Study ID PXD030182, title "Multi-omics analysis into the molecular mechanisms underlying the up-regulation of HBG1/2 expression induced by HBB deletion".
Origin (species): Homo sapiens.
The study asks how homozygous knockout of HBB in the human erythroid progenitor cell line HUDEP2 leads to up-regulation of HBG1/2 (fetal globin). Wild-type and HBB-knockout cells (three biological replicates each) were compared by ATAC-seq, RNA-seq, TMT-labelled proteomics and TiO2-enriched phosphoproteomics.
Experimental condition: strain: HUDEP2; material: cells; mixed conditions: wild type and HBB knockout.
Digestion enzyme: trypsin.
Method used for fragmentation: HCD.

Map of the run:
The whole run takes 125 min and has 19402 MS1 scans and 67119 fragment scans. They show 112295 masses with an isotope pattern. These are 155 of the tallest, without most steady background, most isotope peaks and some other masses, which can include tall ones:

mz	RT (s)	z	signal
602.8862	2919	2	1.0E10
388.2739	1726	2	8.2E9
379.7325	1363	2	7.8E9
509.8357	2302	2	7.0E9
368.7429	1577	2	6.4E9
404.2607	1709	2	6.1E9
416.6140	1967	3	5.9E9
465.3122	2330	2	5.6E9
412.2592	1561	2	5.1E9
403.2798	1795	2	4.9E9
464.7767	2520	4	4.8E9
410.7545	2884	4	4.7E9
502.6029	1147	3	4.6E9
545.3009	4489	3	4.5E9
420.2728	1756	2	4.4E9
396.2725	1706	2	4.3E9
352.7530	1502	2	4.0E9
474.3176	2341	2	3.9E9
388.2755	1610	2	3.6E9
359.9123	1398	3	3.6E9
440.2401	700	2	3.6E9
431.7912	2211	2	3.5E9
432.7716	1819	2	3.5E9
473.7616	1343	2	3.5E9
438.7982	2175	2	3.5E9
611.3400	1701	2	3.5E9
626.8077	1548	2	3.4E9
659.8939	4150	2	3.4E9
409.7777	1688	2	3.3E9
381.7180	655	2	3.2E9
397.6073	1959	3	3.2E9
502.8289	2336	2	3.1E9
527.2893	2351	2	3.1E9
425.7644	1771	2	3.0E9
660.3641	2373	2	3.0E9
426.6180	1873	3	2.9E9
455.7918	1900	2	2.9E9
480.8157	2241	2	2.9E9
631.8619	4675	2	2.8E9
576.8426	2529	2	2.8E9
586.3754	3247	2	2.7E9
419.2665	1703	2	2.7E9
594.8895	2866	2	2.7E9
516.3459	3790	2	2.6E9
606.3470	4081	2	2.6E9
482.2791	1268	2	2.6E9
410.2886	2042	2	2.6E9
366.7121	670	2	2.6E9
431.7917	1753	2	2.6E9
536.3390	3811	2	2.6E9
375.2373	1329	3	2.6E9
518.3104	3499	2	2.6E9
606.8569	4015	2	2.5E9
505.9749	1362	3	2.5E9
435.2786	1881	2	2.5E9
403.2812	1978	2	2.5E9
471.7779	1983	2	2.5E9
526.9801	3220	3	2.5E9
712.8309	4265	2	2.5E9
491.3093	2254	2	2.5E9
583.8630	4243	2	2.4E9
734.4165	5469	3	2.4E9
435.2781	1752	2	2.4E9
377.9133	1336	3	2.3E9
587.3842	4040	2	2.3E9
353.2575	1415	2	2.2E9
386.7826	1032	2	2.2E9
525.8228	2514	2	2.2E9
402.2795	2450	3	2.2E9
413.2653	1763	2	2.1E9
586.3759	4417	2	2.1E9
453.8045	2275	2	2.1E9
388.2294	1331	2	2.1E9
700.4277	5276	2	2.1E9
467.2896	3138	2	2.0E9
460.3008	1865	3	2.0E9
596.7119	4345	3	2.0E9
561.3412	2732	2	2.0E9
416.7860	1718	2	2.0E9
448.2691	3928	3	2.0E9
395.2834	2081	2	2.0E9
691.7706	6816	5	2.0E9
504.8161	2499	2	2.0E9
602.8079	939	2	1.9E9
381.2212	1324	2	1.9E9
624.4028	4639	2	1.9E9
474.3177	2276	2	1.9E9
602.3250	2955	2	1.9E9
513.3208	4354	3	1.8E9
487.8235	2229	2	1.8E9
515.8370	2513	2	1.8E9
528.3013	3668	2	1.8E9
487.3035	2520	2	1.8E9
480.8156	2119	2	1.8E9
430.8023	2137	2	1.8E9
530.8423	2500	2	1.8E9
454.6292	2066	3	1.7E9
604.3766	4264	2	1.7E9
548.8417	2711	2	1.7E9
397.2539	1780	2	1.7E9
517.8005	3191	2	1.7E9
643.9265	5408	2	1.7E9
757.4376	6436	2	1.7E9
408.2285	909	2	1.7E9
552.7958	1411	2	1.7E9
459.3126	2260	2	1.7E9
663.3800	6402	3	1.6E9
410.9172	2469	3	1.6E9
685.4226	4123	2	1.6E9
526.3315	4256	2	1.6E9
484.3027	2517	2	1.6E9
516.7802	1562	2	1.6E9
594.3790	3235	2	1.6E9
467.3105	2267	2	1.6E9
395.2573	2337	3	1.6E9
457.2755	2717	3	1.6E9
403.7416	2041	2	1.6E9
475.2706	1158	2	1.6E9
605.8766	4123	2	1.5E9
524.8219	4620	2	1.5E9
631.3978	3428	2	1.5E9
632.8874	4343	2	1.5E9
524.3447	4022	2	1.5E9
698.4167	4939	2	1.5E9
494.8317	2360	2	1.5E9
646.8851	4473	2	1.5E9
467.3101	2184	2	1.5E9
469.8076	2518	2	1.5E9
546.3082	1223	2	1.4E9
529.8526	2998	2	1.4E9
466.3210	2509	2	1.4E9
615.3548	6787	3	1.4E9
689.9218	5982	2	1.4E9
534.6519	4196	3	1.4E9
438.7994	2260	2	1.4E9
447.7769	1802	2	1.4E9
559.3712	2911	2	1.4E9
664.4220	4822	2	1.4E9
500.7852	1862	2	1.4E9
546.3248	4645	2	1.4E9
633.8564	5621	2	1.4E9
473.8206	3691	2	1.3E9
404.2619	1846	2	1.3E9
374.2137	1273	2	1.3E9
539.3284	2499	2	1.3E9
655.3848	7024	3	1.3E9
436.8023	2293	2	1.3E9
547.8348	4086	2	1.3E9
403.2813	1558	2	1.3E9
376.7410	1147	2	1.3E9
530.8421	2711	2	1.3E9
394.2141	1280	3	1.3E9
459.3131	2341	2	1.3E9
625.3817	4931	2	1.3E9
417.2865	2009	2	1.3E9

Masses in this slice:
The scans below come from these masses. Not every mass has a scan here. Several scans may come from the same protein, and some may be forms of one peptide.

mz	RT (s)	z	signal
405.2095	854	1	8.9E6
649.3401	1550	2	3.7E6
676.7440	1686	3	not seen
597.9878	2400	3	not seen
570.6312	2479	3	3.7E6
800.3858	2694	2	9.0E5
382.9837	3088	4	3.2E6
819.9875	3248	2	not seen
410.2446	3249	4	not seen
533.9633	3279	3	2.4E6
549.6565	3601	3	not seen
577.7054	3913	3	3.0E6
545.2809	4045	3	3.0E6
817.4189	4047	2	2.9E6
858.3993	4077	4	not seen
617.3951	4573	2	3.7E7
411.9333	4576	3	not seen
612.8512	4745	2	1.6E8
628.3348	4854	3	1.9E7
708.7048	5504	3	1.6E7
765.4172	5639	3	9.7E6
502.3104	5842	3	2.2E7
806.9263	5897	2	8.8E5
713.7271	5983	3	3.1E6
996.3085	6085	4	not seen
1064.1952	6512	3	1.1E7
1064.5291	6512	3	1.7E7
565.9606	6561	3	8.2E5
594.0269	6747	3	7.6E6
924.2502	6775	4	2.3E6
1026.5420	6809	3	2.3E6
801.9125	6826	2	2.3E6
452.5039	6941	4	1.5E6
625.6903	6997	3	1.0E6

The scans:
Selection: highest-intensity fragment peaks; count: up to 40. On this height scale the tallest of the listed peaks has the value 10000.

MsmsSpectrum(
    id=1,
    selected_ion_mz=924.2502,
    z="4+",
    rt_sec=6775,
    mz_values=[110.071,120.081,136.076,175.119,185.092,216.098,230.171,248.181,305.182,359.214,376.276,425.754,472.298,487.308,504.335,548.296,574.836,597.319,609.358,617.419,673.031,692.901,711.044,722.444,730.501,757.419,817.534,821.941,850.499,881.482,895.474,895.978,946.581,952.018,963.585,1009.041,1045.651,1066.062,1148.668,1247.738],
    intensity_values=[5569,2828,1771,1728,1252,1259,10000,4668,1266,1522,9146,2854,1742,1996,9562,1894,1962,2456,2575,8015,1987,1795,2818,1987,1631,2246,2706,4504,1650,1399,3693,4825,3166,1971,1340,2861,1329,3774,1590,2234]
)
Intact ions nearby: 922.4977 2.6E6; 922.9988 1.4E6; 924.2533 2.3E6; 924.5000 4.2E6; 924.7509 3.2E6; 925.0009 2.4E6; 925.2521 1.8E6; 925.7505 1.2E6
What each peak is: 376.276 is y1, 504.335 is y2, 617.419 is y3, 730.501 is y4, 817.534 is y5, 946.581 is y6, 1045.651 is y7, 359.214 is b1, 472.298 is b2, 609.358 is b3, 305.182 is b3^2, 722.444 is b4, 850.499 is b5, 425.754 is b5^2, 963.585 is b6, 1148.668 is b8, 574.836 is b8^2, 1247.738 is b9, 692.901 is b10^2, 757.419 is b11^2, 821.941 is b12^2, 548.296 is b12^3, 895.474 is b13^2, 597.319 is b13^3, 952.018 is b14^2, 1009.041 is b15^2, 673.031 is b15^3, 1066.062 is b16^2, 711.044 is b16^3, 487.308 is y2-17, 216.098 is NT internal, 110.071 is immonium H, 120.081 is immonium F, 230.171 is cleaved tag, 895.978 is b13^2 isotope
Candidate peptides:
1. [+229.1629]-EIHLQIGQVHEEFINNMANTTVESLIQK[+229.1629], probability 99%
Protein: F-BAR domain only protein 2 (FCHO2, Q0JRZ9)

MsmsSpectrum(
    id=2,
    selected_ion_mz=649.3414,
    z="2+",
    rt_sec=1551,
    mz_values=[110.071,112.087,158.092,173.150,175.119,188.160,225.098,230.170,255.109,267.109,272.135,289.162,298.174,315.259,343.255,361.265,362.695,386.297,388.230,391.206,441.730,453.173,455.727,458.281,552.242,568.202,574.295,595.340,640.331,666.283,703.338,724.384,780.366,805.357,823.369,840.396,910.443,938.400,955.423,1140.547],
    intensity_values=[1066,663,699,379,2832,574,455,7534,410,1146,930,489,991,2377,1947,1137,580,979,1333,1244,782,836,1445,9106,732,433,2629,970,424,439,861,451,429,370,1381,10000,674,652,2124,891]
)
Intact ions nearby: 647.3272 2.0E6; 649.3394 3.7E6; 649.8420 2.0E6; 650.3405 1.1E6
What each peak is: 175.119 is y1, 289.162 is y2, 388.230 is y3, 574.295 is y5, 703.338 is y6, 840.396 is y7, 955.423 is y8, 343.255 is b1, 458.281 is b2, 595.340 is b3, 724.384 is b4, 362.695 is b4^2, 391.206 is b5^2, 910.443 is b6, 455.727 is b6^2, 158.092 is y1-17, 272.135 is y2-17, 823.369 is y7-17, 938.400 is y8-17, 315.259 is a1, 640.331 is precursor-18^2, 267.109 is HE internal, 453.173 is HEGE internal, 110.071 is immonium H, 112.087 is immonium R-17, 230.170 is cleaved tag
Candidate peptides:
1. [+229.1629]-IN[+0.9840]HEGEVNR, probability 99%
Protein: Histone-binding protein RBBP4 (RBBP4, Q09028) (or a close relative)

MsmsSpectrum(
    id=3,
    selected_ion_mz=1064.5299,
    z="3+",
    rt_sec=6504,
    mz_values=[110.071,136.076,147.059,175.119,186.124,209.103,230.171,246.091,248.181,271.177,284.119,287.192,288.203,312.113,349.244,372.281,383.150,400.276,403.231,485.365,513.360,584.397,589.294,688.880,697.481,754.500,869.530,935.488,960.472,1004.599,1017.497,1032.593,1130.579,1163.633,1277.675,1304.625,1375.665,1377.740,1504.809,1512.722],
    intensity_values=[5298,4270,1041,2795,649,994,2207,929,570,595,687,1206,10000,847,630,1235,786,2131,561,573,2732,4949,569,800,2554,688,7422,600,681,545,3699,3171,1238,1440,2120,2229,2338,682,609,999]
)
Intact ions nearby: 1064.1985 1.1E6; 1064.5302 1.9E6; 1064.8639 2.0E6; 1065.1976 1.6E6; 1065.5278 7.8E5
What each peak is: 175.119 is y1, 288.203 is y2, 403.231 is y3, 589.294 is y5, 960.472 is y9, 1017.497 is y10, 1130.579 is y11, 1304.625 is y12, 1375.665 is y13, 1512.722 is y14, 287.192 is b1, 400.276 is b2, 513.360 is b3, 584.397 is b4, 697.481 is b5, 754.500 is b6, 869.530 is b7, 1032.593 is b8, 1163.633 is b9, 1277.675 is b10, 1504.809 is b12, 271.177 is y2-17, 372.281 is a2, 485.365 is a3, 1004.599 is a8, 209.103 is HA internal, 246.091 is MN internal, 284.119 is C[+71.0371]H-28 internal, 312.113 is C[+71.0371]H internal, 383.150 is C[+71.0371]HA internal, 110.071 is immonium H, 136.076 is immonium Y, 230.171 is cleaved tag
Candidate peptides:
1. [+229.1629]-GLLALGDYMNVQC[+71.0371]HAC[+71.0371]IGGTNVGEDIR selected as M+1, probability 90%
Protein: Eukaryotic initiation factor 4A-III (EIF4A3, P38919)

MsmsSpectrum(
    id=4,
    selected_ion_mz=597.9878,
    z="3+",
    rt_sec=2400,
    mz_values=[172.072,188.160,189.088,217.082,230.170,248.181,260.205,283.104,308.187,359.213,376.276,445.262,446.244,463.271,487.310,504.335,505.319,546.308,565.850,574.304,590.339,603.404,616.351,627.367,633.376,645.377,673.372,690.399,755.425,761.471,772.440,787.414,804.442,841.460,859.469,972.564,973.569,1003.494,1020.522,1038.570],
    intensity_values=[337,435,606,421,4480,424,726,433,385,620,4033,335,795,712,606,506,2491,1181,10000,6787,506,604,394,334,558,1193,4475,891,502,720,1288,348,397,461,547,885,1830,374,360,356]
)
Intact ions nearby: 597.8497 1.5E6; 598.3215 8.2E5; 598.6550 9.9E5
What each peak is: 376.276 is y1, 505.319 is y2, 633.376 is y3, 690.399 is y4, 804.442 is y5, 1020.522 is y7, 359.213 is b1, 446.244 is b2, 574.304 is b3, 673.372 is b4, 772.440 is b5, 859.469 is b6, 487.310 is y2-18, 616.351 is y3-17, 308.187 is y3-18^2, 787.414 is y5-17, 1003.494 is y7-17, 841.460 is b6-18, 546.308 is a3, 645.377 is a4, 172.072 is NG internal, 189.088 is SE-28 internal, 217.082 is SE internal, 230.170 is cleaved tag
Candidate peptides:
1. [+229.1629]-ESQVVSENGQEK[+229.1629], probability 99%
Protein: Chromodomain-helicase-DNA-binding protein 7 (CHD7, Q9P2D1)

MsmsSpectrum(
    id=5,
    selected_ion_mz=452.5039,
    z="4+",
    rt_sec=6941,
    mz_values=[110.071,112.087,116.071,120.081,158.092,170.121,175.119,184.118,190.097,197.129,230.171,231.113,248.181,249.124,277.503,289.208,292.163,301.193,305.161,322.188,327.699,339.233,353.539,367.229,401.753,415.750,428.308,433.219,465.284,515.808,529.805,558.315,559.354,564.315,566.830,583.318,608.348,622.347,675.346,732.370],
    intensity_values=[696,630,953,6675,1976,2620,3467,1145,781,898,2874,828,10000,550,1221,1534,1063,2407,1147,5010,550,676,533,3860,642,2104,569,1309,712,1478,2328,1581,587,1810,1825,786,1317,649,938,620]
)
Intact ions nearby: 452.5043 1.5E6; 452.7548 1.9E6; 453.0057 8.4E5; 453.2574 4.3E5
What each peak is: none
Candidate peptides: no confident match

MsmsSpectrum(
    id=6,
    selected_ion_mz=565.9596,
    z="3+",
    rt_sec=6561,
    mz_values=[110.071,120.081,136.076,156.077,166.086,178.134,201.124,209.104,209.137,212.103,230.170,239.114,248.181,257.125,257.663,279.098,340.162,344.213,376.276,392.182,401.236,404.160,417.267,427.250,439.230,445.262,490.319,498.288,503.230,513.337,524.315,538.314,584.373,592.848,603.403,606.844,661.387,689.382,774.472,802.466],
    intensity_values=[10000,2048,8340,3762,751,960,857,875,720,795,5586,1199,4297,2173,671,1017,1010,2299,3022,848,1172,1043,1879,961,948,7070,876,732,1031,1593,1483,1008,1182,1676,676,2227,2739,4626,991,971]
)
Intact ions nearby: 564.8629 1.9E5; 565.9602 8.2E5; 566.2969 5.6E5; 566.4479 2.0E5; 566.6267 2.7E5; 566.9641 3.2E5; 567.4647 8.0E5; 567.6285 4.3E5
What each peak is: 156.077 is y1, 257.125 is y2, 404.160 is y3, 503.230 is y4, 344.213 is b1, 445.262 is b2, 689.382 is b4, 802.466 is b5, 239.114 is y2-18, 340.162 is y3-64, 439.230 is y4-64, 427.250 is b2-18, 417.267 is a2, 661.387 is a4, 774.472 is a5, 279.098 is YD internal, 392.182 is LYD internal, 110.071 is immonium H, 120.081 is immonium F, 136.076 is immonium Y, 230.170 is cleaved tag
Candidate peptides:
1. [+229.1629]-NTPFLYDLVM[+15.9949]TH, probability 99%
Protein: Histone-binding protein RBBP4 (RBBP4, Q09028) (or a close relative)

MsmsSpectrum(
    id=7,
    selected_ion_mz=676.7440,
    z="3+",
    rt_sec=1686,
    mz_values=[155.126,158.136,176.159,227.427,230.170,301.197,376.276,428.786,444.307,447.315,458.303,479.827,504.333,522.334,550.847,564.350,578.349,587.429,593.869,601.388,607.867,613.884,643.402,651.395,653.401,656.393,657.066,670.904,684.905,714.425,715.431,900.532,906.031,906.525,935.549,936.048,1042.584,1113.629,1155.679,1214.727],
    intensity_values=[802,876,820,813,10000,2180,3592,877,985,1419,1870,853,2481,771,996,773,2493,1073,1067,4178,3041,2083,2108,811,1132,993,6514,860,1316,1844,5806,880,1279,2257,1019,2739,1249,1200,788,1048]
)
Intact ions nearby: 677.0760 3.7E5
What each peak is: 376.276 is y1, 601.388 is y3, 301.197 is y3^2, 715.431 is y5, 587.429 is b1, 550.847 is b6^2, 1214.727 is b7, 607.867 is b7^2, 714.425 is b10^2, 230.170 is cleaved tag
Candidate peptides:
1. [+229.1629]-K[+229.1629]IPESSNVGGS[-18.0106]RK[+229.1629], probability 85%
Protein: DNA cross-link repair 1A protein (DCLRE1A, Q6PJP8)

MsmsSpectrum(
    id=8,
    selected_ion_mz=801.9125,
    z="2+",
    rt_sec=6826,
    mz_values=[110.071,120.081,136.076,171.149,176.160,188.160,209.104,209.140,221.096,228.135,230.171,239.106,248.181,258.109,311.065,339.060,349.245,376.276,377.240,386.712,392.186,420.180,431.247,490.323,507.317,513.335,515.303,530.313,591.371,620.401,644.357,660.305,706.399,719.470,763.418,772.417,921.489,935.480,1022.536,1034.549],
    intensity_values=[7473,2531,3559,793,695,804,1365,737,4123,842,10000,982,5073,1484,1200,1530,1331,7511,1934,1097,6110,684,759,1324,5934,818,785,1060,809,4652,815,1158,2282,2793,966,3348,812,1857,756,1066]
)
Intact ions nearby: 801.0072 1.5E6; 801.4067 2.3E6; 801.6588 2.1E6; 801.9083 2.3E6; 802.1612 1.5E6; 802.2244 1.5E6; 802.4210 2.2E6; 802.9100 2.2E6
What each peak is: none
Candidate peptides: no peptide assigned

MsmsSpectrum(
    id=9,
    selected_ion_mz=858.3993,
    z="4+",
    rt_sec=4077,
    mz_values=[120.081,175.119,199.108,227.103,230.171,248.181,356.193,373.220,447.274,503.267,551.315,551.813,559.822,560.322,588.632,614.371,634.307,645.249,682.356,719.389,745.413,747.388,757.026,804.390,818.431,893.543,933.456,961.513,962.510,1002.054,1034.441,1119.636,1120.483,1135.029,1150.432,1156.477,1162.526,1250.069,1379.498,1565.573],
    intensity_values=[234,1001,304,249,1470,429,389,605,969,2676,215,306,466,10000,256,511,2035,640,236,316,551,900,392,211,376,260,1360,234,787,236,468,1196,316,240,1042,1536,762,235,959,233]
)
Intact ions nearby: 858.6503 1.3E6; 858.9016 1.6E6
What each peak is: 175.119 is y1, 373.220 is y3, 893.543 is y5, 447.274 is y5^2, 1119.636 is y7, 560.322 is y7^2, 682.356 is y9^2, 804.390 is y11^2, 588.632 is y12^3, 1135.029 is y17^2, 757.026 is y17^3, 503.267 is b3, 634.307 is b4, 747.388 is b5, 818.431 is b6, 933.456 is b7, 1162.526 is b10, 1034.441 is b18^2, 1156.477 is b20^2, 356.193 is y3-17, 551.315 is y7-18^2, 551.813 is y7-17^2, 199.108 is PT internal, 227.103 is PE internal, 120.081 is immonium F, 230.171 is cleaved tag
Candidate peptides:
1. [+229.1629]-GTDMLADGGDGGEFDREDEDPEYK[+229.1629]PTR, probability 99%
Protein: Chromodomain-helicase-DNA-binding protein 7 (CHD7, Q9P2D1)

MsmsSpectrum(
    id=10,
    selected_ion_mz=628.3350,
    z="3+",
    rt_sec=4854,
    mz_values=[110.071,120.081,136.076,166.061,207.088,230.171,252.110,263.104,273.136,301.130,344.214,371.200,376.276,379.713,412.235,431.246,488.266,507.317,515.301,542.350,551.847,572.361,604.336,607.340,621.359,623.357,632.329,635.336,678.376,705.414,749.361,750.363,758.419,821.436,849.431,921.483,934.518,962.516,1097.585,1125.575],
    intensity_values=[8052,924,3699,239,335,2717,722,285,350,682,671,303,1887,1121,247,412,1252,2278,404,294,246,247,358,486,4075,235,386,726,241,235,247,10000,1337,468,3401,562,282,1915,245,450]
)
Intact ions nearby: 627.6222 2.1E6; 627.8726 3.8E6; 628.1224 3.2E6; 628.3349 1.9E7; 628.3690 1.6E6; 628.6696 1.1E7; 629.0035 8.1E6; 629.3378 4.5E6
What each peak is: 376.276 is y1, 507.317 is y2, 621.359 is y3, 758.419 is y4, 379.713 is y4^2, 921.483 is y5, 344.214 is b1, 431.246 is b2, 488.266 is b3, 635.336 is b4, 750.363 is b5, 849.431 is b6, 962.516 is b7, 1125.575 is b8, 604.336 is y3-17, 371.200 is y4-17^2, 607.340 is a4, 821.436 is a6, 934.518 is a7, 1097.585 is a8, 252.110 is HN internal, 263.104 is FD internal, 273.136 is YH-28 internal, 301.130 is YH internal, 110.071 is immonium H, 120.081 is immonium F, 136.076 is immonium Y, 230.171 is cleaved tag
Candidate peptides:
1. [+229.1629]-NSGFDVLYHNMK[+229.1629], probability 99%
Protein: F-BAR domain only protein 2 (FCHO2, Q0JRZ9)

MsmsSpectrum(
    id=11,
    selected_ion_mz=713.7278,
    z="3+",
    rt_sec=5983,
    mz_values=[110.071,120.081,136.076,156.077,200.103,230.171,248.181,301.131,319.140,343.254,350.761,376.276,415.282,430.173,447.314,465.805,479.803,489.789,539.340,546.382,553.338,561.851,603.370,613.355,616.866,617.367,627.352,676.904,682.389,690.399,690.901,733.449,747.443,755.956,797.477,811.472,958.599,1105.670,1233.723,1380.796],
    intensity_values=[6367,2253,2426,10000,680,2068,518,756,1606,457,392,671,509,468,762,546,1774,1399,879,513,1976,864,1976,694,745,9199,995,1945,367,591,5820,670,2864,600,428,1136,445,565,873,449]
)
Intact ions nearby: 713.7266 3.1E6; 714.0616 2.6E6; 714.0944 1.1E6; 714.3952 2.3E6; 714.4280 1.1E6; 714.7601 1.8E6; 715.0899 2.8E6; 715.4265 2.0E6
What each peak is: 156.077 is y1, 319.140 is y2, 343.254 is b1, 350.761 is b2^2, 415.282 is b3^2, 958.599 is b4, 479.803 is b4^2, 1105.670 is b5, 553.338 is b5^2, 1233.723 is b6, 617.367 is b6^2, 1380.796 is b7, 690.901 is b7^2, 747.443 is b8^2, 811.472 is b9^2, 301.131 is y2-18, 430.173 is y3-17, 682.389 is b7-17^2, 200.103 is QA internal, 110.071 is immonium H, 120.081 is immonium F, 136.076 is immonium Y, 230.171 is cleaved tag
Candidate peptides:
1. [+229.1629]-IK[+229.1629]EEFQFLQAQYH, probability 99%
Protein: Transducin-like enhancer protein 1 (TLE1, Q04724) (or a close relative)

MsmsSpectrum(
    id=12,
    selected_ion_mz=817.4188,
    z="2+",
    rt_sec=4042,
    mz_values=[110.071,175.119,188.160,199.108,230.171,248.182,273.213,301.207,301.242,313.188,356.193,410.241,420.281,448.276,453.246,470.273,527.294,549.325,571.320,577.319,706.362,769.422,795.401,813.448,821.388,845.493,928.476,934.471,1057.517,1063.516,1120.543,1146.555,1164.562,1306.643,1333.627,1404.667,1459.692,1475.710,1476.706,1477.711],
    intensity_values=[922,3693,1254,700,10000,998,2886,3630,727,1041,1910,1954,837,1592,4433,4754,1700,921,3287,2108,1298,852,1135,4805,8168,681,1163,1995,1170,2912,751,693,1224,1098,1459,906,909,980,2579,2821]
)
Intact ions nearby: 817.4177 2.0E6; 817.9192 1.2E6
What each peak is: 175.119 is y1, 470.273 is y4, 571.320 is y5, 813.448 is y7, 928.476 is y8, 1057.517 is y9, 1333.627 is y11, 301.207 is b1, 448.276 is b2, 577.319 is b3, 706.362 is b4, 821.388 is b5, 934.471 is b6, 1063.516 is b7, 1164.562 is b8, 356.193 is y3-17, 453.246 is y4-17, 1146.555 is b8-18, 273.213 is a1, 420.281 is a2, 549.325 is a3, 199.108 is TP internal, 230.171 is cleaved tag
Candidate peptides:
1. [+229.1629]-AFEEDIETPPTR, probability 99%
Protein: Chromodomain-helicase-DNA-binding protein 7 (CHD7, Q9P2D1)

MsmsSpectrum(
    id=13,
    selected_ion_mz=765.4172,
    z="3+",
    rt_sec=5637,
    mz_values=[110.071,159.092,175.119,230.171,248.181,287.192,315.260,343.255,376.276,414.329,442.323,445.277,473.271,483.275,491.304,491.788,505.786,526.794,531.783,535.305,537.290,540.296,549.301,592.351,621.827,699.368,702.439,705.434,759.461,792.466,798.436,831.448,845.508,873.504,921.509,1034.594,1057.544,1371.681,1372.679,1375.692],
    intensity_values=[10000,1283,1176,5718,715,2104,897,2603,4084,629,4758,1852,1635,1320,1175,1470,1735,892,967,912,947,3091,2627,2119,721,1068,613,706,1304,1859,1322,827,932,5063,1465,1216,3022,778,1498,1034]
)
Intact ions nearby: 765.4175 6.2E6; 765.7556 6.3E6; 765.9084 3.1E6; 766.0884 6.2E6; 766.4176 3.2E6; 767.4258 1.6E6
What each peak is: 376.276 is y1, 491.304 is y2, 592.351 is y3, 705.434 is y4, 792.466 is y5, 921.509 is y6, 1034.594 is y7, 343.255 is b1, 442.323 is b2, 702.439 is b4, 759.461 is b5, 873.504 is b6, 505.786 is b7^2, 549.301 is b8^2, 540.296 is b8-18^2, 621.827 is b9-18^2, 315.260 is a1, 414.329 is a2, 845.508 is a6, 110.071 is immonium H, 230.171 is cleaved tag
Candidate peptides:
1. [+229.1629]-LVPYGNHSYLESLTDK[+229.1629], probability 99%
Protein: Beclin-1 (BECN1, Q14457)
Likely co-fragmented peptide: [+229.1629]-GWPEVWAGSVGR (2+), giving 175.119 is y1, 473.271 is b2, 699.368 is b4, 798.436 is b5, 831.448 is y8, 1057.544 is y10

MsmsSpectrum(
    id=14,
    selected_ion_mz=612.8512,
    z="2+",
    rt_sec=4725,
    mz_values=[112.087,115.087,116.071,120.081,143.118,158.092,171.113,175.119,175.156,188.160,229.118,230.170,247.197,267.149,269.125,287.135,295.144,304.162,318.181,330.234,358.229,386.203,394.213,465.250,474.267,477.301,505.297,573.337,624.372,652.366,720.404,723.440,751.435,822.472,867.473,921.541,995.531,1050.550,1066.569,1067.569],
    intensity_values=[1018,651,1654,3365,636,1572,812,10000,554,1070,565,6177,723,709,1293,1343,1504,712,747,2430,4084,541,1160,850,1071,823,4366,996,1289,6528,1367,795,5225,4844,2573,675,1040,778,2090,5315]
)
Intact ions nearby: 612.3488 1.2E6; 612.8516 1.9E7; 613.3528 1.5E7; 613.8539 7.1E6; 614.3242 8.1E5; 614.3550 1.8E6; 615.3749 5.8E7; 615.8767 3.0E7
What each peak is: 175.119 is y1, 304.162 is y2, 474.267 is y4, 573.337 is y5, 720.404 is y6, 867.473 is y7, 358.229 is b1, 505.297 is b2, 652.366 is b3, 751.435 is b4, 822.472 is b5, 921.541 is b6, 158.092 is y1-17, 287.135 is y2-17, 386.203 is y3-17, 330.234 is a1, 477.301 is a2, 624.372 is a3, 723.440 is a4, 143.118 is VA-28 internal, 171.113 is VA internal, 229.118 is VE internal, 267.149 is FF-28 internal, 295.144 is FF internal, 318.181 is FVA internal, 394.213 is FFV internal, 465.250 is FFVA internal, 112.087 is immonium R-17, 120.081 is immonium F, 230.170 is cleaved tag
Candidate peptides:
1. [+229.1629]-QFFVAVER, probability 99%
Protein: Eukaryotic initiation factor 4A-III (EIF4A3, P38919)

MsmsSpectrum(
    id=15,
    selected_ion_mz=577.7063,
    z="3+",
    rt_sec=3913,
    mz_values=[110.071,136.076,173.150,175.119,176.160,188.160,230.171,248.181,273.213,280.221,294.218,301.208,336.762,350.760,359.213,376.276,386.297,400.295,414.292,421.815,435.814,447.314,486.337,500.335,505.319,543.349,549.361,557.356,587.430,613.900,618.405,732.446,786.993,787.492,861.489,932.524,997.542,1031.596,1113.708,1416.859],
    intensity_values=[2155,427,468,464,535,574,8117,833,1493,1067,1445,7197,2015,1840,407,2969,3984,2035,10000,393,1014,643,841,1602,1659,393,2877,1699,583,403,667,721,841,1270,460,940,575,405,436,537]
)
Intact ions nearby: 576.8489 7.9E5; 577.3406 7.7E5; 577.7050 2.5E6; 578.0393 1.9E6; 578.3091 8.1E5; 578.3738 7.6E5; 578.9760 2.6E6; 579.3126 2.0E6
What each peak is: 376.276 is y1, 505.319 is y2, 618.405 is y3, 732.446 is y4, 861.489 is y5, 932.524 is y6, 1031.596 is y7, 587.430 is b1, 294.218 is b1^2, 350.760 is b2^2, 400.295 is b3^2, 435.814 is b4^2, 500.335 is b5^2, 1113.708 is b6, 557.356 is b6^2, 613.900 is b7^2, 230.171 is cleaved tag
Candidate peptides:
1. [+229.1629]-K[+229.1629]IVAENLEK[+229.1629], probability 99%
Protein: Beclin-1 (BECN1, Q14457)

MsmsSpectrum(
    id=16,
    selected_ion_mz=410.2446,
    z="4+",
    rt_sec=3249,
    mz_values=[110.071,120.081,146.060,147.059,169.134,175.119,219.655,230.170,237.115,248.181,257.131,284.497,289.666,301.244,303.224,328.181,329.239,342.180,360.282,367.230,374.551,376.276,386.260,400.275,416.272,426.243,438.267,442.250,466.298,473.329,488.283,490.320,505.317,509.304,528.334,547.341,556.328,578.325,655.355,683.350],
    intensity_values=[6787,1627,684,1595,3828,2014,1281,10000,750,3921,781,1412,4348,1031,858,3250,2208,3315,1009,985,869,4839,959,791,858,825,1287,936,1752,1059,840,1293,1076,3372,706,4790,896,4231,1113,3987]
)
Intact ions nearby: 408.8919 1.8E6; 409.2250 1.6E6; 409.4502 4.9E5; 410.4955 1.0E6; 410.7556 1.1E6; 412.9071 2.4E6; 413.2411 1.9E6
What each peak is: 376.276 is y1, 490.320 is y2, 547.341 is y3, 367.230 is b1, 438.267 is b2, 509.304 is b3, 683.350 is b4, 342.180 is b4^2, 655.355 is a4, 110.071 is immonium H, 230.170 is cleaved tag
Candidate peptides:
1. [+229.1629]-HAAC[+71.0371]PVLVGNK[+229.1629], probability 90%
Protein: Prolyl 4-hydroxylase subunit alpha-1 (P4HA1, P13674)

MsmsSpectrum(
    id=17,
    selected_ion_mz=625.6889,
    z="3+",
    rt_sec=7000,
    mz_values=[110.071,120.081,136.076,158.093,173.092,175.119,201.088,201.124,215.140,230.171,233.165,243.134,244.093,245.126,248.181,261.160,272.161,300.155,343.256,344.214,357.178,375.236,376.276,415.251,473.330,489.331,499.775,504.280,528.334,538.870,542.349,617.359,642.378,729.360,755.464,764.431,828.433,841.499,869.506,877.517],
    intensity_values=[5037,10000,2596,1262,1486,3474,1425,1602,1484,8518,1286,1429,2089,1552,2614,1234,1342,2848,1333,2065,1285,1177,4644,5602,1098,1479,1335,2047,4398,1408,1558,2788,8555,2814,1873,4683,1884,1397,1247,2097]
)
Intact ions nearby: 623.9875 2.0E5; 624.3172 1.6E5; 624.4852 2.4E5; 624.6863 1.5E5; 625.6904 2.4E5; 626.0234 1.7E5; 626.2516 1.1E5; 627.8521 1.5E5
What each peak is: 175.119 is y1, 375.236 is y3, 504.280 is y4, 617.359 is y5, 764.431 is y6, 877.517 is y7, 344.214 is b1, 415.251 is b2, 528.334 is b3, 642.378 is b4, 755.464 is b5, 869.506 is b6, 158.093 is y1-17, 245.126 is y2-17, 201.124 is IS internal, 215.140 is EL-28 internal, 233.165 is LF-28 internal, 243.134 is EL internal, 244.093 is NE internal, 261.160 is LF internal, 357.178 is INE internal, 120.081 is immonium F, 230.171 is cleaved tag
Candidate peptides:
1. [+229.1629]-NAININELFIEISR, probability 99%
Protein: Ras-related protein Rab-22A (RAB22A, Q9UL26)

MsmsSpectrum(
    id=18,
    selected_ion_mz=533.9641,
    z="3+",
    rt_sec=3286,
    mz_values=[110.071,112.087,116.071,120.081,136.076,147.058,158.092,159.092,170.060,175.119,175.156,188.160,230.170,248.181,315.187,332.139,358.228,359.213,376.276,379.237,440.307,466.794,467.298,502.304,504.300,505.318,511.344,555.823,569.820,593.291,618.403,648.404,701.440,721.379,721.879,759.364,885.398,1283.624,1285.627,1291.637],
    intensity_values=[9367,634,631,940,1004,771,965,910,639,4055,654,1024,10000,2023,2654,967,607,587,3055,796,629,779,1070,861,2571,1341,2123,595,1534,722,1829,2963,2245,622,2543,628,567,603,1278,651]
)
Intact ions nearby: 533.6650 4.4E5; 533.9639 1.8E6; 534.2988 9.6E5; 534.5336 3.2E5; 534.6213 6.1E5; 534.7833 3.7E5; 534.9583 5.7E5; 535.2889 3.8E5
What each peak is: 175.119 is y1, 593.291 is y4, 885.398 is y6, 358.228 is b1, 504.300 is b4^2, 569.820 is b5^2, 158.092 is y1-17, 332.139 is y2-17, 112.087 is immonium R-17, 136.076 is immonium Y, 230.170 is cleaved tag
Candidate peptides:
1. [+229.1629]-QK[+229.1629]YEMLC[+71.0371]R, probability 90%
Protein: Prolyl 4-hydroxylase subunit alpha-1 (P4HA1, P13674)

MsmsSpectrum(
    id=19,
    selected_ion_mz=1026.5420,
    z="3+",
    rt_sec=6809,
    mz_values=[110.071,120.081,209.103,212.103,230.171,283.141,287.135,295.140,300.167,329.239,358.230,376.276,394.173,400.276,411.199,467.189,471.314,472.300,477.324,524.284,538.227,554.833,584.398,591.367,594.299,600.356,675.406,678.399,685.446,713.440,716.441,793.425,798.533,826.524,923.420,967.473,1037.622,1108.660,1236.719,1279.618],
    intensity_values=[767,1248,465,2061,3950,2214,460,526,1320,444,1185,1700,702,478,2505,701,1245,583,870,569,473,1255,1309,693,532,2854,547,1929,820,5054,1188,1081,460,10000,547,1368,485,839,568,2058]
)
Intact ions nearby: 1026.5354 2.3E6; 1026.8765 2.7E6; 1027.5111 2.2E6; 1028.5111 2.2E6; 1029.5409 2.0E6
What each peak is: 376.276 is y1, 477.324 is y2, 591.367 is y3, 678.399 is y4, 793.425 is y5, 967.473 is y6, 1279.618 is y9, 472.300 is b2, 600.356 is b3, 713.440 is b4, 826.524 is b5, 1037.622 is b7, 1108.660 is b8, 1236.719 is b9, 685.446 is a4, 798.533 is a5, 212.103 is PN internal, 283.141 is PNA internal, 411.199 is PNAQ internal, 524.284 is PNAQL internal, 120.081 is immonium F, 230.171 is cleaved tag
Candidate peptides:
1. [+229.1629]-LEQILPNAQLVFSDPSQC[+71.0371]DSNTK[+229.1629] selected as M+1, probability 90%
Protein: F-BAR domain only protein 2 (FCHO2, Q0JRZ9)

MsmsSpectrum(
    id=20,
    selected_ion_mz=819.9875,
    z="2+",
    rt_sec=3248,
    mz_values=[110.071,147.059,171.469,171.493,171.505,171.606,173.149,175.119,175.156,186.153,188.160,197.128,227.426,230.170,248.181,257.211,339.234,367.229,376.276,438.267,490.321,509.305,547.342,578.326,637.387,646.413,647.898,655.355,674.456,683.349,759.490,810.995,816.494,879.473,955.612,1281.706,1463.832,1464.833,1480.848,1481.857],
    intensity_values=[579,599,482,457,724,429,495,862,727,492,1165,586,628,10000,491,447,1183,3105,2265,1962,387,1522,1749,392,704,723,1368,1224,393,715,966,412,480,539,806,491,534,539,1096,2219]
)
What each peak is: 376.276 is y1, 490.321 is y2, 547.342 is y3, 646.413 is y4, 759.490 is y5, 955.612 is y7, 367.229 is b1, 438.267 is b2, 509.305 is b3, 683.349 is b4, 879.473 is b6, 339.234 is a1, 655.355 is a4, 110.071 is immonium H, 230.170 is cleaved tag
Candidate peptides:
1. [+229.1629]-HAAC[+71.0371]PVLVGNK[+229.1629] selected as M+1, probability 90%
Protein: Prolyl 4-hydroxylase subunit alpha-1 (P4HA1, P13674)

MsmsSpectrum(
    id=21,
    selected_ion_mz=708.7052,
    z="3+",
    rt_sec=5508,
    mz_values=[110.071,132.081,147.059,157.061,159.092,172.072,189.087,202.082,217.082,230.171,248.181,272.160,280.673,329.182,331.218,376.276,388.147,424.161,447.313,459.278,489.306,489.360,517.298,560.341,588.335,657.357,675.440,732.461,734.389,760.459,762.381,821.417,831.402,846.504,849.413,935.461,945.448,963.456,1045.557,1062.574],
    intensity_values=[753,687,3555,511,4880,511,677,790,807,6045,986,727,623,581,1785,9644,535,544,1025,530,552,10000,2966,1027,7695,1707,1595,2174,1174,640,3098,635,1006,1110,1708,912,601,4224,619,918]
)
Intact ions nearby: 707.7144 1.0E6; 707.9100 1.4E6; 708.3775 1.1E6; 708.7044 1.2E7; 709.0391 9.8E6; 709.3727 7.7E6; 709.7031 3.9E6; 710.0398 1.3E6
What each peak is: 376.276 is y1, 489.360 is y2, 675.440 is y3, 732.461 is y4, 846.504 is y5, 1062.574 is y7, 331.218 is b1, 517.298 is b2, 588.335 is b3, 762.381 is b4, 849.413 is b5, 963.456 is b6, 1045.557 is y7-17, 831.402 is b5-18, 945.448 is b6-18, 489.306 is a2, 560.341 is a3, 734.389 is a4, 821.417 is a5, 935.461 is a6, 172.072 is NG internal, 189.087 is SE-28 internal, 202.082 is SN internal, 217.082 is SE internal, 388.147 is SENG internal, 159.092 is immonium W, 230.171 is cleaved tag
Candidate peptides:
1. [+229.1629]-TWAC[+71.0371]SNVSENGWLK[+229.1629], probability 90%
Protein: Epithelial membrane protein 3 (EMP3, P54852)

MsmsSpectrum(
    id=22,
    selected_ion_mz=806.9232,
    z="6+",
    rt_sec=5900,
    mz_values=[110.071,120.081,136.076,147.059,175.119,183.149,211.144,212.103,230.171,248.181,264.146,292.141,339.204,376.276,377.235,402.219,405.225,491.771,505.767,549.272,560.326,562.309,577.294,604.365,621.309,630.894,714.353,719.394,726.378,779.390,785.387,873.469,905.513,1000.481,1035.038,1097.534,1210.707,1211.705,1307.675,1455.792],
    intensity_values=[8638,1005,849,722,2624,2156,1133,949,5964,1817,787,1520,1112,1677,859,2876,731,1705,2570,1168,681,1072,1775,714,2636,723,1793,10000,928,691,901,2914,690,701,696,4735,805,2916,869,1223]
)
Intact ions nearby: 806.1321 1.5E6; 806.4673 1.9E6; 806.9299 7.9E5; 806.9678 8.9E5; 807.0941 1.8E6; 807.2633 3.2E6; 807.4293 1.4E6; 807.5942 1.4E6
What each peak is: 175.119 is y1, 577.294 is y5, 714.353 is y6, 785.387 is y7, 1000.481 is y9, 1097.534 is y10, 549.272 is y10^2, 1307.675 is y12, 377.235 is b1, 604.365 is b3, 719.394 is b4, 873.469 is b6, 505.767 is b7^2, 562.309 is b8^2, 183.149 is PL-28 internal, 211.144 is PL internal, 212.103 is PN internal, 292.141 is PGH internal, 339.204 is PLQ internal, 405.225 is PGHL internal, 560.326 is DSK[+229.1629] internal, 110.071 is immonium H, 120.081 is immonium F, 230.171 is cleaved tag
Candidate peptides:
1. [+229.1629]-FLNDPGHLLWGDRPEAQLGSQADSK[+229.1629]PLQPLPNTAHSISDR, probability 90%
Protein: Ribonuclease P protein subunit p21 (RPP21, Q9H633)

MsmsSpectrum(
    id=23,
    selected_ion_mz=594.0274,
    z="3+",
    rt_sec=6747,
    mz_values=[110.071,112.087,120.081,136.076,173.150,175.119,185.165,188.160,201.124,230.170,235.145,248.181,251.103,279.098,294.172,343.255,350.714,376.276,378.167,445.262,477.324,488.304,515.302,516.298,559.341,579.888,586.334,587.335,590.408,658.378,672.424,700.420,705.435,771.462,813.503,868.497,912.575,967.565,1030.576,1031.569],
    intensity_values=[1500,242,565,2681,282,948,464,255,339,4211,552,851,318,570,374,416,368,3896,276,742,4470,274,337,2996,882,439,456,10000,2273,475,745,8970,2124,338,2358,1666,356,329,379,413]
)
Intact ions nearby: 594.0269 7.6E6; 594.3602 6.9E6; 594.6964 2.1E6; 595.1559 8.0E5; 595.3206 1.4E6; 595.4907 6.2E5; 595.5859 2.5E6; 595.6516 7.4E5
What each peak is: 376.276 is y1, 477.324 is y2, 590.408 is y3, 705.435 is y4, 868.497 is y5, 967.565 is y6, 445.262 is b3, 516.298 is b4, 587.335 is b5, 700.420 is b6, 813.503 is b7, 912.575 is b8, 488.304 is a4, 559.341 is a5, 672.424 is a6, 251.103 is YD-28 internal, 279.098 is YD internal, 378.167 is VYD internal, 136.076 is immonium Y, 230.170 is cleaved tag
Candidate peptides:
1. [+229.1629]-GSAAAIIVYDITK[+229.1629], probability 99%
Protein: Ras-related protein Rab-22A (RAB22A, Q9UL26)

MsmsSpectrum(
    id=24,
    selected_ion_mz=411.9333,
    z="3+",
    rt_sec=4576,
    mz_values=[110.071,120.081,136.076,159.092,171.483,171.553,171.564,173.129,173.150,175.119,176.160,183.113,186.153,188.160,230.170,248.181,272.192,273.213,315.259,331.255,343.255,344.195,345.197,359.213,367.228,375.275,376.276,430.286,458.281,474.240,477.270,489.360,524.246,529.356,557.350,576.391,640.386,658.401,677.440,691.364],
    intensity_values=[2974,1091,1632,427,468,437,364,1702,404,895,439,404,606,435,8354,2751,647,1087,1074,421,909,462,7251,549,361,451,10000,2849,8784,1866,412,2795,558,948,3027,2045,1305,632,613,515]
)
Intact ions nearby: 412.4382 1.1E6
What each peak is: 376.276 is y1, 489.360 is y2, 576.391 is y3, 677.440 is y4, 345.197 is b1, 458.281 is b2, 557.350 is b3, 658.401 is b4, 640.386 is b4-18, 430.286 is a2, 529.356 is a3, 230.170 is cleaved tag
Candidate peptides:
1. [+229.1629]-DLVTSLK[+229.1629], probability 99%
Protein: Prolyl 4-hydroxylase subunit alpha-1 (P4HA1, P13674)

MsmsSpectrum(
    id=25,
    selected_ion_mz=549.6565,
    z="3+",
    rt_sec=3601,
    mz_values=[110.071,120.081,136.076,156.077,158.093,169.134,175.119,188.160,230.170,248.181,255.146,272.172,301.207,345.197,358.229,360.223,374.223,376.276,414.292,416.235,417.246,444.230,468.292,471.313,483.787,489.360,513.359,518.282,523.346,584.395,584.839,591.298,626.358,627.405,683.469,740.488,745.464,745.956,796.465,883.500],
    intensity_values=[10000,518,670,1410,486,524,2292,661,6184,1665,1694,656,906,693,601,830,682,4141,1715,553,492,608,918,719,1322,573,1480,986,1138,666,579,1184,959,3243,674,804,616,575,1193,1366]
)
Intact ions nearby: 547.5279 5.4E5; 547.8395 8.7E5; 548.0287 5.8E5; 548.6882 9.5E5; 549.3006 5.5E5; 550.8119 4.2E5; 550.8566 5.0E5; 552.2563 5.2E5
What each peak is: 175.119 is y1, 272.172 is y2, 468.292 is y4, 626.358 is y6, 796.465 is y8, 883.500 is y9, 301.207 is b1, 414.292 is b2, 513.359 is b3, 627.405 is b4, 158.093 is y1-17, 255.146 is y2-17, 374.223 is b5-17^2, 417.246 is b6-18^2, 110.071 is immonium H, 230.170 is cleaved tag
Candidate peptides:
1. [+229.1629]-ALVNHSGLSAPVPR, probability 99%
Protein: Chromodomain-helicase-DNA-binding protein 7 (CHD7, Q9P2D1)

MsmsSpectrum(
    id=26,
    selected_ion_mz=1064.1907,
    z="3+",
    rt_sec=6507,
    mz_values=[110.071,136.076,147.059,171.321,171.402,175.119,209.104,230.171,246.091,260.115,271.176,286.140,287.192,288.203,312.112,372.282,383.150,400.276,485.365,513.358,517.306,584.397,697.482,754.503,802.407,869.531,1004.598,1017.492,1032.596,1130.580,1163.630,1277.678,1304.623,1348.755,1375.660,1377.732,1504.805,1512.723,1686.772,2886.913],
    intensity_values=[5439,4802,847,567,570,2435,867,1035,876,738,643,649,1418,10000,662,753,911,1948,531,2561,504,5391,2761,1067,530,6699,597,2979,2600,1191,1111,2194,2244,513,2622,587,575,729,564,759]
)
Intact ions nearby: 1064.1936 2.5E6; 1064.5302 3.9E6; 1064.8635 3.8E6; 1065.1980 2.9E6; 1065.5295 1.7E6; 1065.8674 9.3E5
What each peak is: 175.119 is y1, 288.203 is y2, 802.407 is y7, 1017.492 is y10, 1130.580 is y11, 1304.623 is y12, 1375.660 is y13, 1512.723 is y14, 1686.772 is y15, 287.192 is b1, 400.276 is b2, 513.358 is b3, 584.397 is b4, 697.482 is b5, 754.503 is b6, 869.531 is b7, 1032.596 is b8, 1163.630 is b9, 1277.678 is b10, 1504.805 is b12, 271.176 is y2-17, 372.282 is a2, 485.365 is a3, 1004.598 is a8, 209.104 is HA internal, 246.091 is MN internal, 286.140 is LGD internal, 312.112 is C[+71.0371]H internal, 383.150 is C[+71.0371]HA internal, 110.071 is immonium H, 136.076 is immonium Y, 230.171 is cleaved tag
Candidate peptides:
1. [+229.1629]-GLLALGDYMNVQC[+71.0371]HAC[+71.0371]IGGTNVGEDIR, probability 90%
Protein: Eukaryotic initiation factor 4A-III (EIF4A3, P38919)

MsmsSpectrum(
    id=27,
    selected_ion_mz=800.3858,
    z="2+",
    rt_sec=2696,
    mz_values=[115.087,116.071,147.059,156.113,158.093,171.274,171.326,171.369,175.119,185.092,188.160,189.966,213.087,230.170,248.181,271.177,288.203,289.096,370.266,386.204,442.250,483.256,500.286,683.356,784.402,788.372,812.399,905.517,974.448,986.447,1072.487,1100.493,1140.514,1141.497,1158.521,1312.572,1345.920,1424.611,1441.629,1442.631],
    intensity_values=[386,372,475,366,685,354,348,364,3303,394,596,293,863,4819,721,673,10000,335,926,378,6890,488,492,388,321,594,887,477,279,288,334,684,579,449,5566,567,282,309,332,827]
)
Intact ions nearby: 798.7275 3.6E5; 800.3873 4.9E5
What each peak is: 175.119 is y1, 288.203 is y2, 500.286 is y4, 788.372 is y6, 1158.521 is y10, 442.250 is b2, 683.356 is b5, 812.399 is b6, 986.447 is b7, 1100.493 is b8, 1312.572 is b10, 158.093 is y1-17, 271.177 is y2-17, 386.204 is y3-17, 483.256 is y4-17, 1140.514 is y10-18, 1141.497 is y10-17, 784.402 is a6, 1072.487 is a8, 185.092 is PS internal, 213.087 is DP internal, 289.096 is C[+71.0371]N internal, 230.170 is cleaved tag
Candidate peptides:
1. [+229.1629]-PDPSGEC[+71.0371]NPDLR, probability 90%
Protein: Histone-binding protein RBBP4 (RBBP4, Q09028) (or a close relative)

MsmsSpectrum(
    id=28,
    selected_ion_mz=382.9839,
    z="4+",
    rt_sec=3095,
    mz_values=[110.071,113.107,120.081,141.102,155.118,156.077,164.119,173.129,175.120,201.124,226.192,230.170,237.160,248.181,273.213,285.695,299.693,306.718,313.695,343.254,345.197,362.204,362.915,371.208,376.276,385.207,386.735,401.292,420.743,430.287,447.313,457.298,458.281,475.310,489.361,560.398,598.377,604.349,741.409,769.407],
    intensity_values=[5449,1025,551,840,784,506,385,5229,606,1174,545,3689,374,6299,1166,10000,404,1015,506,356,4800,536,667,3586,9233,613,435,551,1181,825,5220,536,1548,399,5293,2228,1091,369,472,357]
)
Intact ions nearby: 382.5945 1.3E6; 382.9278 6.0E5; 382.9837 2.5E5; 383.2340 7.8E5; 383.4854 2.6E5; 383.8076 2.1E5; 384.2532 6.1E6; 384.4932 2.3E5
What each peak is: none
Candidate peptides: unassigned

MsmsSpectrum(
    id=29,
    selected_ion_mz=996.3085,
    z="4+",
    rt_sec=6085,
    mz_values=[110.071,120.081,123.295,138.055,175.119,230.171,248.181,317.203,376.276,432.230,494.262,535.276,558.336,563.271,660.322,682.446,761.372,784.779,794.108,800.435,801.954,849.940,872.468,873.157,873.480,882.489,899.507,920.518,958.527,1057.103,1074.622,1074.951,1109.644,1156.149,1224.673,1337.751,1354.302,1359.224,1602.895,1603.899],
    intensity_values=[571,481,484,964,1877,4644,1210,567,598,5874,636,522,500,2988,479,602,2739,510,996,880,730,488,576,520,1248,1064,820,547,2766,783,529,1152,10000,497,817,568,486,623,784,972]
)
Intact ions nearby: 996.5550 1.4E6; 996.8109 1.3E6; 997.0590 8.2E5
What each peak is: 175.119 is y1, 558.336 is y6, 800.435 is y8, 899.507 is y9, 1109.644 is y11, 1224.673 is y12, 1337.751 is y13, 1602.895 is y16, 801.954 is y16^2, 1354.302 is y25^2, 1074.622 is y31^3, 317.203 is b1, 432.230 is b2, 563.271 is b3, 660.322 is b4, 761.372 is b5, 849.940 is b15^2, 794.108 is b20^3, 882.489 is b23^3, 958.527 is b25^3, 535.276 is a3, 494.262 is PPAID internal, 682.446 is PGLGK[+229.1629] internal, 230.171 is cleaved tag, 1074.951 is y31^3 isotope, 1603.899 is y16 isotope
Candidate peptides:
1. [+229.1629]-SDMPTPGTSATPGLRPGLGK[+229.1629]PPAIDPLVNQAAAGLR, probability 90%
Protein: Transducin-like enhancer protein 1 (TLE1, Q04724)

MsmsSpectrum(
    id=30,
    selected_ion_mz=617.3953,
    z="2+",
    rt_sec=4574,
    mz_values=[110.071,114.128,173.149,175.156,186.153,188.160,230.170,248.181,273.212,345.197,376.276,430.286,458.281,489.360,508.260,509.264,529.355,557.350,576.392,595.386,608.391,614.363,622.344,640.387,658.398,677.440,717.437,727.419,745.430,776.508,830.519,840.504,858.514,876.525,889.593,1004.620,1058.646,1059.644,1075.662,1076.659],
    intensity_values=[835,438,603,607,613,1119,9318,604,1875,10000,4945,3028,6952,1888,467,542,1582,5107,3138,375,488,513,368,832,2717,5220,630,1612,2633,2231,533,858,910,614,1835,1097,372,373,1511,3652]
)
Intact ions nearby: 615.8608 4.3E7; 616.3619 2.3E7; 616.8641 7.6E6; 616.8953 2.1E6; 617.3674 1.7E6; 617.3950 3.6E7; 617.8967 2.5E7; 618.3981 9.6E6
The same neutral mass as scan 24, in a different charge state and at about the same time. Shared peaks include that scan's b1, b2, b3, b4, y1, y2, y3 and y4.
What each peak is: 376.276 is y1, 489.360 is y2, 576.392 is y3, 677.440 is y4, 776.508 is y5, 889.593 is y6, 345.197 is b1, 458.281 is b2, 557.350 is b3, 658.398 is b4, 745.430 is b5, 858.514 is b6, 640.387 is b4-18, 727.419 is b5-18, 840.504 is b6-18, 430.286 is a2, 529.355 is a3, 717.437 is a5, 830.519 is a6, 608.391 is precursor-18^2, 230.170 is cleaved tag
Candidate peptides:
1. [+229.1629]-DLVTSLK[+229.1629], probability 99%
Protein: Prolyl 4-hydroxylase subunit alpha-1 (P4HA1, P13674)

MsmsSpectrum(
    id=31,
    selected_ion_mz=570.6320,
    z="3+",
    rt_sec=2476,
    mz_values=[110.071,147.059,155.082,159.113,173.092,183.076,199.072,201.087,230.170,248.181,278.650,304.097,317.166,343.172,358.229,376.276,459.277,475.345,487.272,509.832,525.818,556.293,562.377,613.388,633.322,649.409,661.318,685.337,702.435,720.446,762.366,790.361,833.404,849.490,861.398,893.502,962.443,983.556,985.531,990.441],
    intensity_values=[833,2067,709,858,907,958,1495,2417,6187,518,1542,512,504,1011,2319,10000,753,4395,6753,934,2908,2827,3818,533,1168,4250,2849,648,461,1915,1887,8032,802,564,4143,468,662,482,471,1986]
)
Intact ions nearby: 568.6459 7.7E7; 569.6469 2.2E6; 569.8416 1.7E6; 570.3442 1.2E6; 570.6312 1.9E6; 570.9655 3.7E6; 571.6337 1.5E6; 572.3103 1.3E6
What each peak is: 376.276 is y1, 475.345 is y2, 562.377 is y3, 649.409 is y4, 720.446 is y5, 849.490 is y6, 358.229 is b1, 487.272 is b2, 661.318 is b3, 790.361 is b4, 861.398 is b5, 990.441 is b6, 702.435 is y5-18, 459.277 is a2, 633.322 is a3, 762.366 is a4, 833.404 is a5, 962.443 is a6, 173.092 is EA-28 internal, 183.076 is EA-18 internal, 201.087 is EA internal, 304.097 is EC[+71.0371] internal, 230.170 is cleaved tag
Candidate peptides:
1. [+229.1629]-QEC[+71.0371]EAEASSVK[+229.1629], probability 90%
Protein: Chromodomain-helicase-DNA-binding protein 7 (CHD7, Q9P2D1)

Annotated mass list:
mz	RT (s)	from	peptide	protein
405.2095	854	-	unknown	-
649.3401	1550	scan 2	[+229.1629]-IN[+0.9840]HEGEVNR	RBBP4 (or a close relative)
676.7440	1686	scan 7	[+229.1629]-K[+229.1629]IPESSNVGGS[-18.0106]RK[+229.1629]	DCLRE1A
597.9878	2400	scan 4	[+229.1629]-ESQVVSENGQEK[+229.1629]	CHD7
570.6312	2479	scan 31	[+229.1629]-QEC[+71.0371]EAEASSVK[+229.1629]	CHD7
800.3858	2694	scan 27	[+229.1629]-PDPSGEC[+71.0371]NPDLR	RBBP4 (or a close relative)
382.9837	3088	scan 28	unknown	-
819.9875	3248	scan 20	[+229.1629]-HAAC[+71.0371]PVLVGNK[+229.1629] selected as M+1	P4HA1
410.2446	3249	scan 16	[+229.1629]-HAAC[+71.0371]PVLVGNK[+229.1629]	P4HA1
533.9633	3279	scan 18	[+229.1629]-QK[+229.1629]YEMLC[+71.0371]R	P4HA1
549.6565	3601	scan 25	[+229.1629]-ALVNHSGLSAPVPR	CHD7
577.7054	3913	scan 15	[+229.1629]-K[+229.1629]IVAENLEK[+229.1629]	BECN1
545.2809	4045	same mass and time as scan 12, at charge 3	[+229.1629]-AFEEDIETPPTR	CHD7
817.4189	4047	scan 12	[+229.1629]-AFEEDIETPPTR	CHD7
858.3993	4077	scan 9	[+229.1629]-GTDMLADGGDGGEFDREDEDPEYK[+229.1629]PTR	CHD7
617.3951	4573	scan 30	[+229.1629]-DLVTSLK[+229.1629]	P4HA1
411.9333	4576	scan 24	[+229.1629]-DLVTSLK[+229.1629]	P4HA1
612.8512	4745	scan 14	[+229.1629]-QFFVAVER	EIF4A3
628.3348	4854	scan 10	[+229.1629]-NSGFDVLYHNMK[+229.1629]	FCHO2
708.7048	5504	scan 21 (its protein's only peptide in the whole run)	[+229.1629]-TWAC[+71.0371]SNVSENGWLK[+229.1629]	EMP3 (rests on one peptide)
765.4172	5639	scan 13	[+229.1629]-LVPYGNHSYLESLTDK[+229.1629]	BECN1
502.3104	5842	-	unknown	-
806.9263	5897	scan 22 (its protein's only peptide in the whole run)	[+229.1629]-FLNDPGHLLWGDRPEAQLGSQADSK[+229.1629]PLQPLPNTAHSISDR	RPP21 (rests on one peptide)
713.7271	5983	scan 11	[+229.1629]-IK[+229.1629]EEFQFLQAQYH	TLE1 (or a close relative)
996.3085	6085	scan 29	[+229.1629]-SDMPTPGTSATPGLRPGLGK[+229.1629]PPAIDPLVNQAAAGLR	TLE1
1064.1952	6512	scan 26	[+229.1629]-GLLALGDYMNVQC[+71.0371]HAC[+71.0371]IGGTNVGEDIR	EIF4A3
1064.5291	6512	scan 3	[+229.1629]-GLLALGDYMNVQC[+71.0371]HAC[+71.0371]IGGTNVGEDIR selected as M+1	EIF4A3
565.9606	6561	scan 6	[+229.1629]-NTPFLYDLVM[+15.9949]TH	RBBP4 (or a close relative)
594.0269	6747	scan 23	[+229.1629]-GSAAAIIVYDITK[+229.1629]	RAB22A
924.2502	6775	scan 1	[+229.1629]-EIHLQIGQVHEEFINNMANTTVESLIQK[+229.1629]	FCHO2
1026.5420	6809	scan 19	[+229.1629]-LEQILPNAQLVFSDPSQC[+71.0371]DSNTK[+229.1629] selected as M+1	FCHO2
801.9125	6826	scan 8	unknown	-
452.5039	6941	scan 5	unknown	-
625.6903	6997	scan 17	[+229.1629]-NAININELFIEISR	RAB22A

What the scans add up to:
- Scans 1, 10 and 19: 3 peptides of F-BAR domain only protein 2 (FCHO2, Q0JRZ9). These scans cover residues 15-26, 226-253 and 604-626 of its 810 residues.
- Scans 2, 6 and 27: 3 peptides of Histone-binding protein RBBP4 (RBBP4, Q09028). These scans cover residues 27-38, 121-129 and 161-172 of its 425 residues. Each could also come from a close relative.
- Scans 3, 14 and 26: 2 peptides of Eukaryotic initiation factor 4A-III (EIF4A3, P38919). These scans cover residues 125-151 and 253-260 of its 411 residues.
- Scans 4, 9, 12, 25 and 31: 5 peptides of Chromodomain-helicase-DNA-binding protein 7 (CHD7, Q9P2D1). These scans cover residues 1678-1691, 1835-1861, 2205-2215, 2429-2440 and 2544-2555 of its 2997 residues.
- Scans 11 and 29: 2 peptides of Transducin-like enhancer protein 1 (TLE1, Q04724). These scans cover residues 29-41 and 324-359 of its 770 residues. 1 of the peptides could also come from a close relative.
- Scans 13 and 15: 2 peptides of Beclin-1 (BECN1, Q14457). These scans cover residues 206-214 and 330-345 of its 450 residues.
- Scans 16, 18, 20, 24 and 30: 3 peptides of Prolyl 4-hydroxylase subunit alpha-1 (P4HA1, P13674). These scans cover residues 37-43, 287-294 and 500-510 of its 534 residues.
- Scans 17 and 23: 2 peptides of Ras-related protein Rab-22A (RAB22A, Q9UL26). These scans cover residues 77-89 and 151-164 of its 194 residues.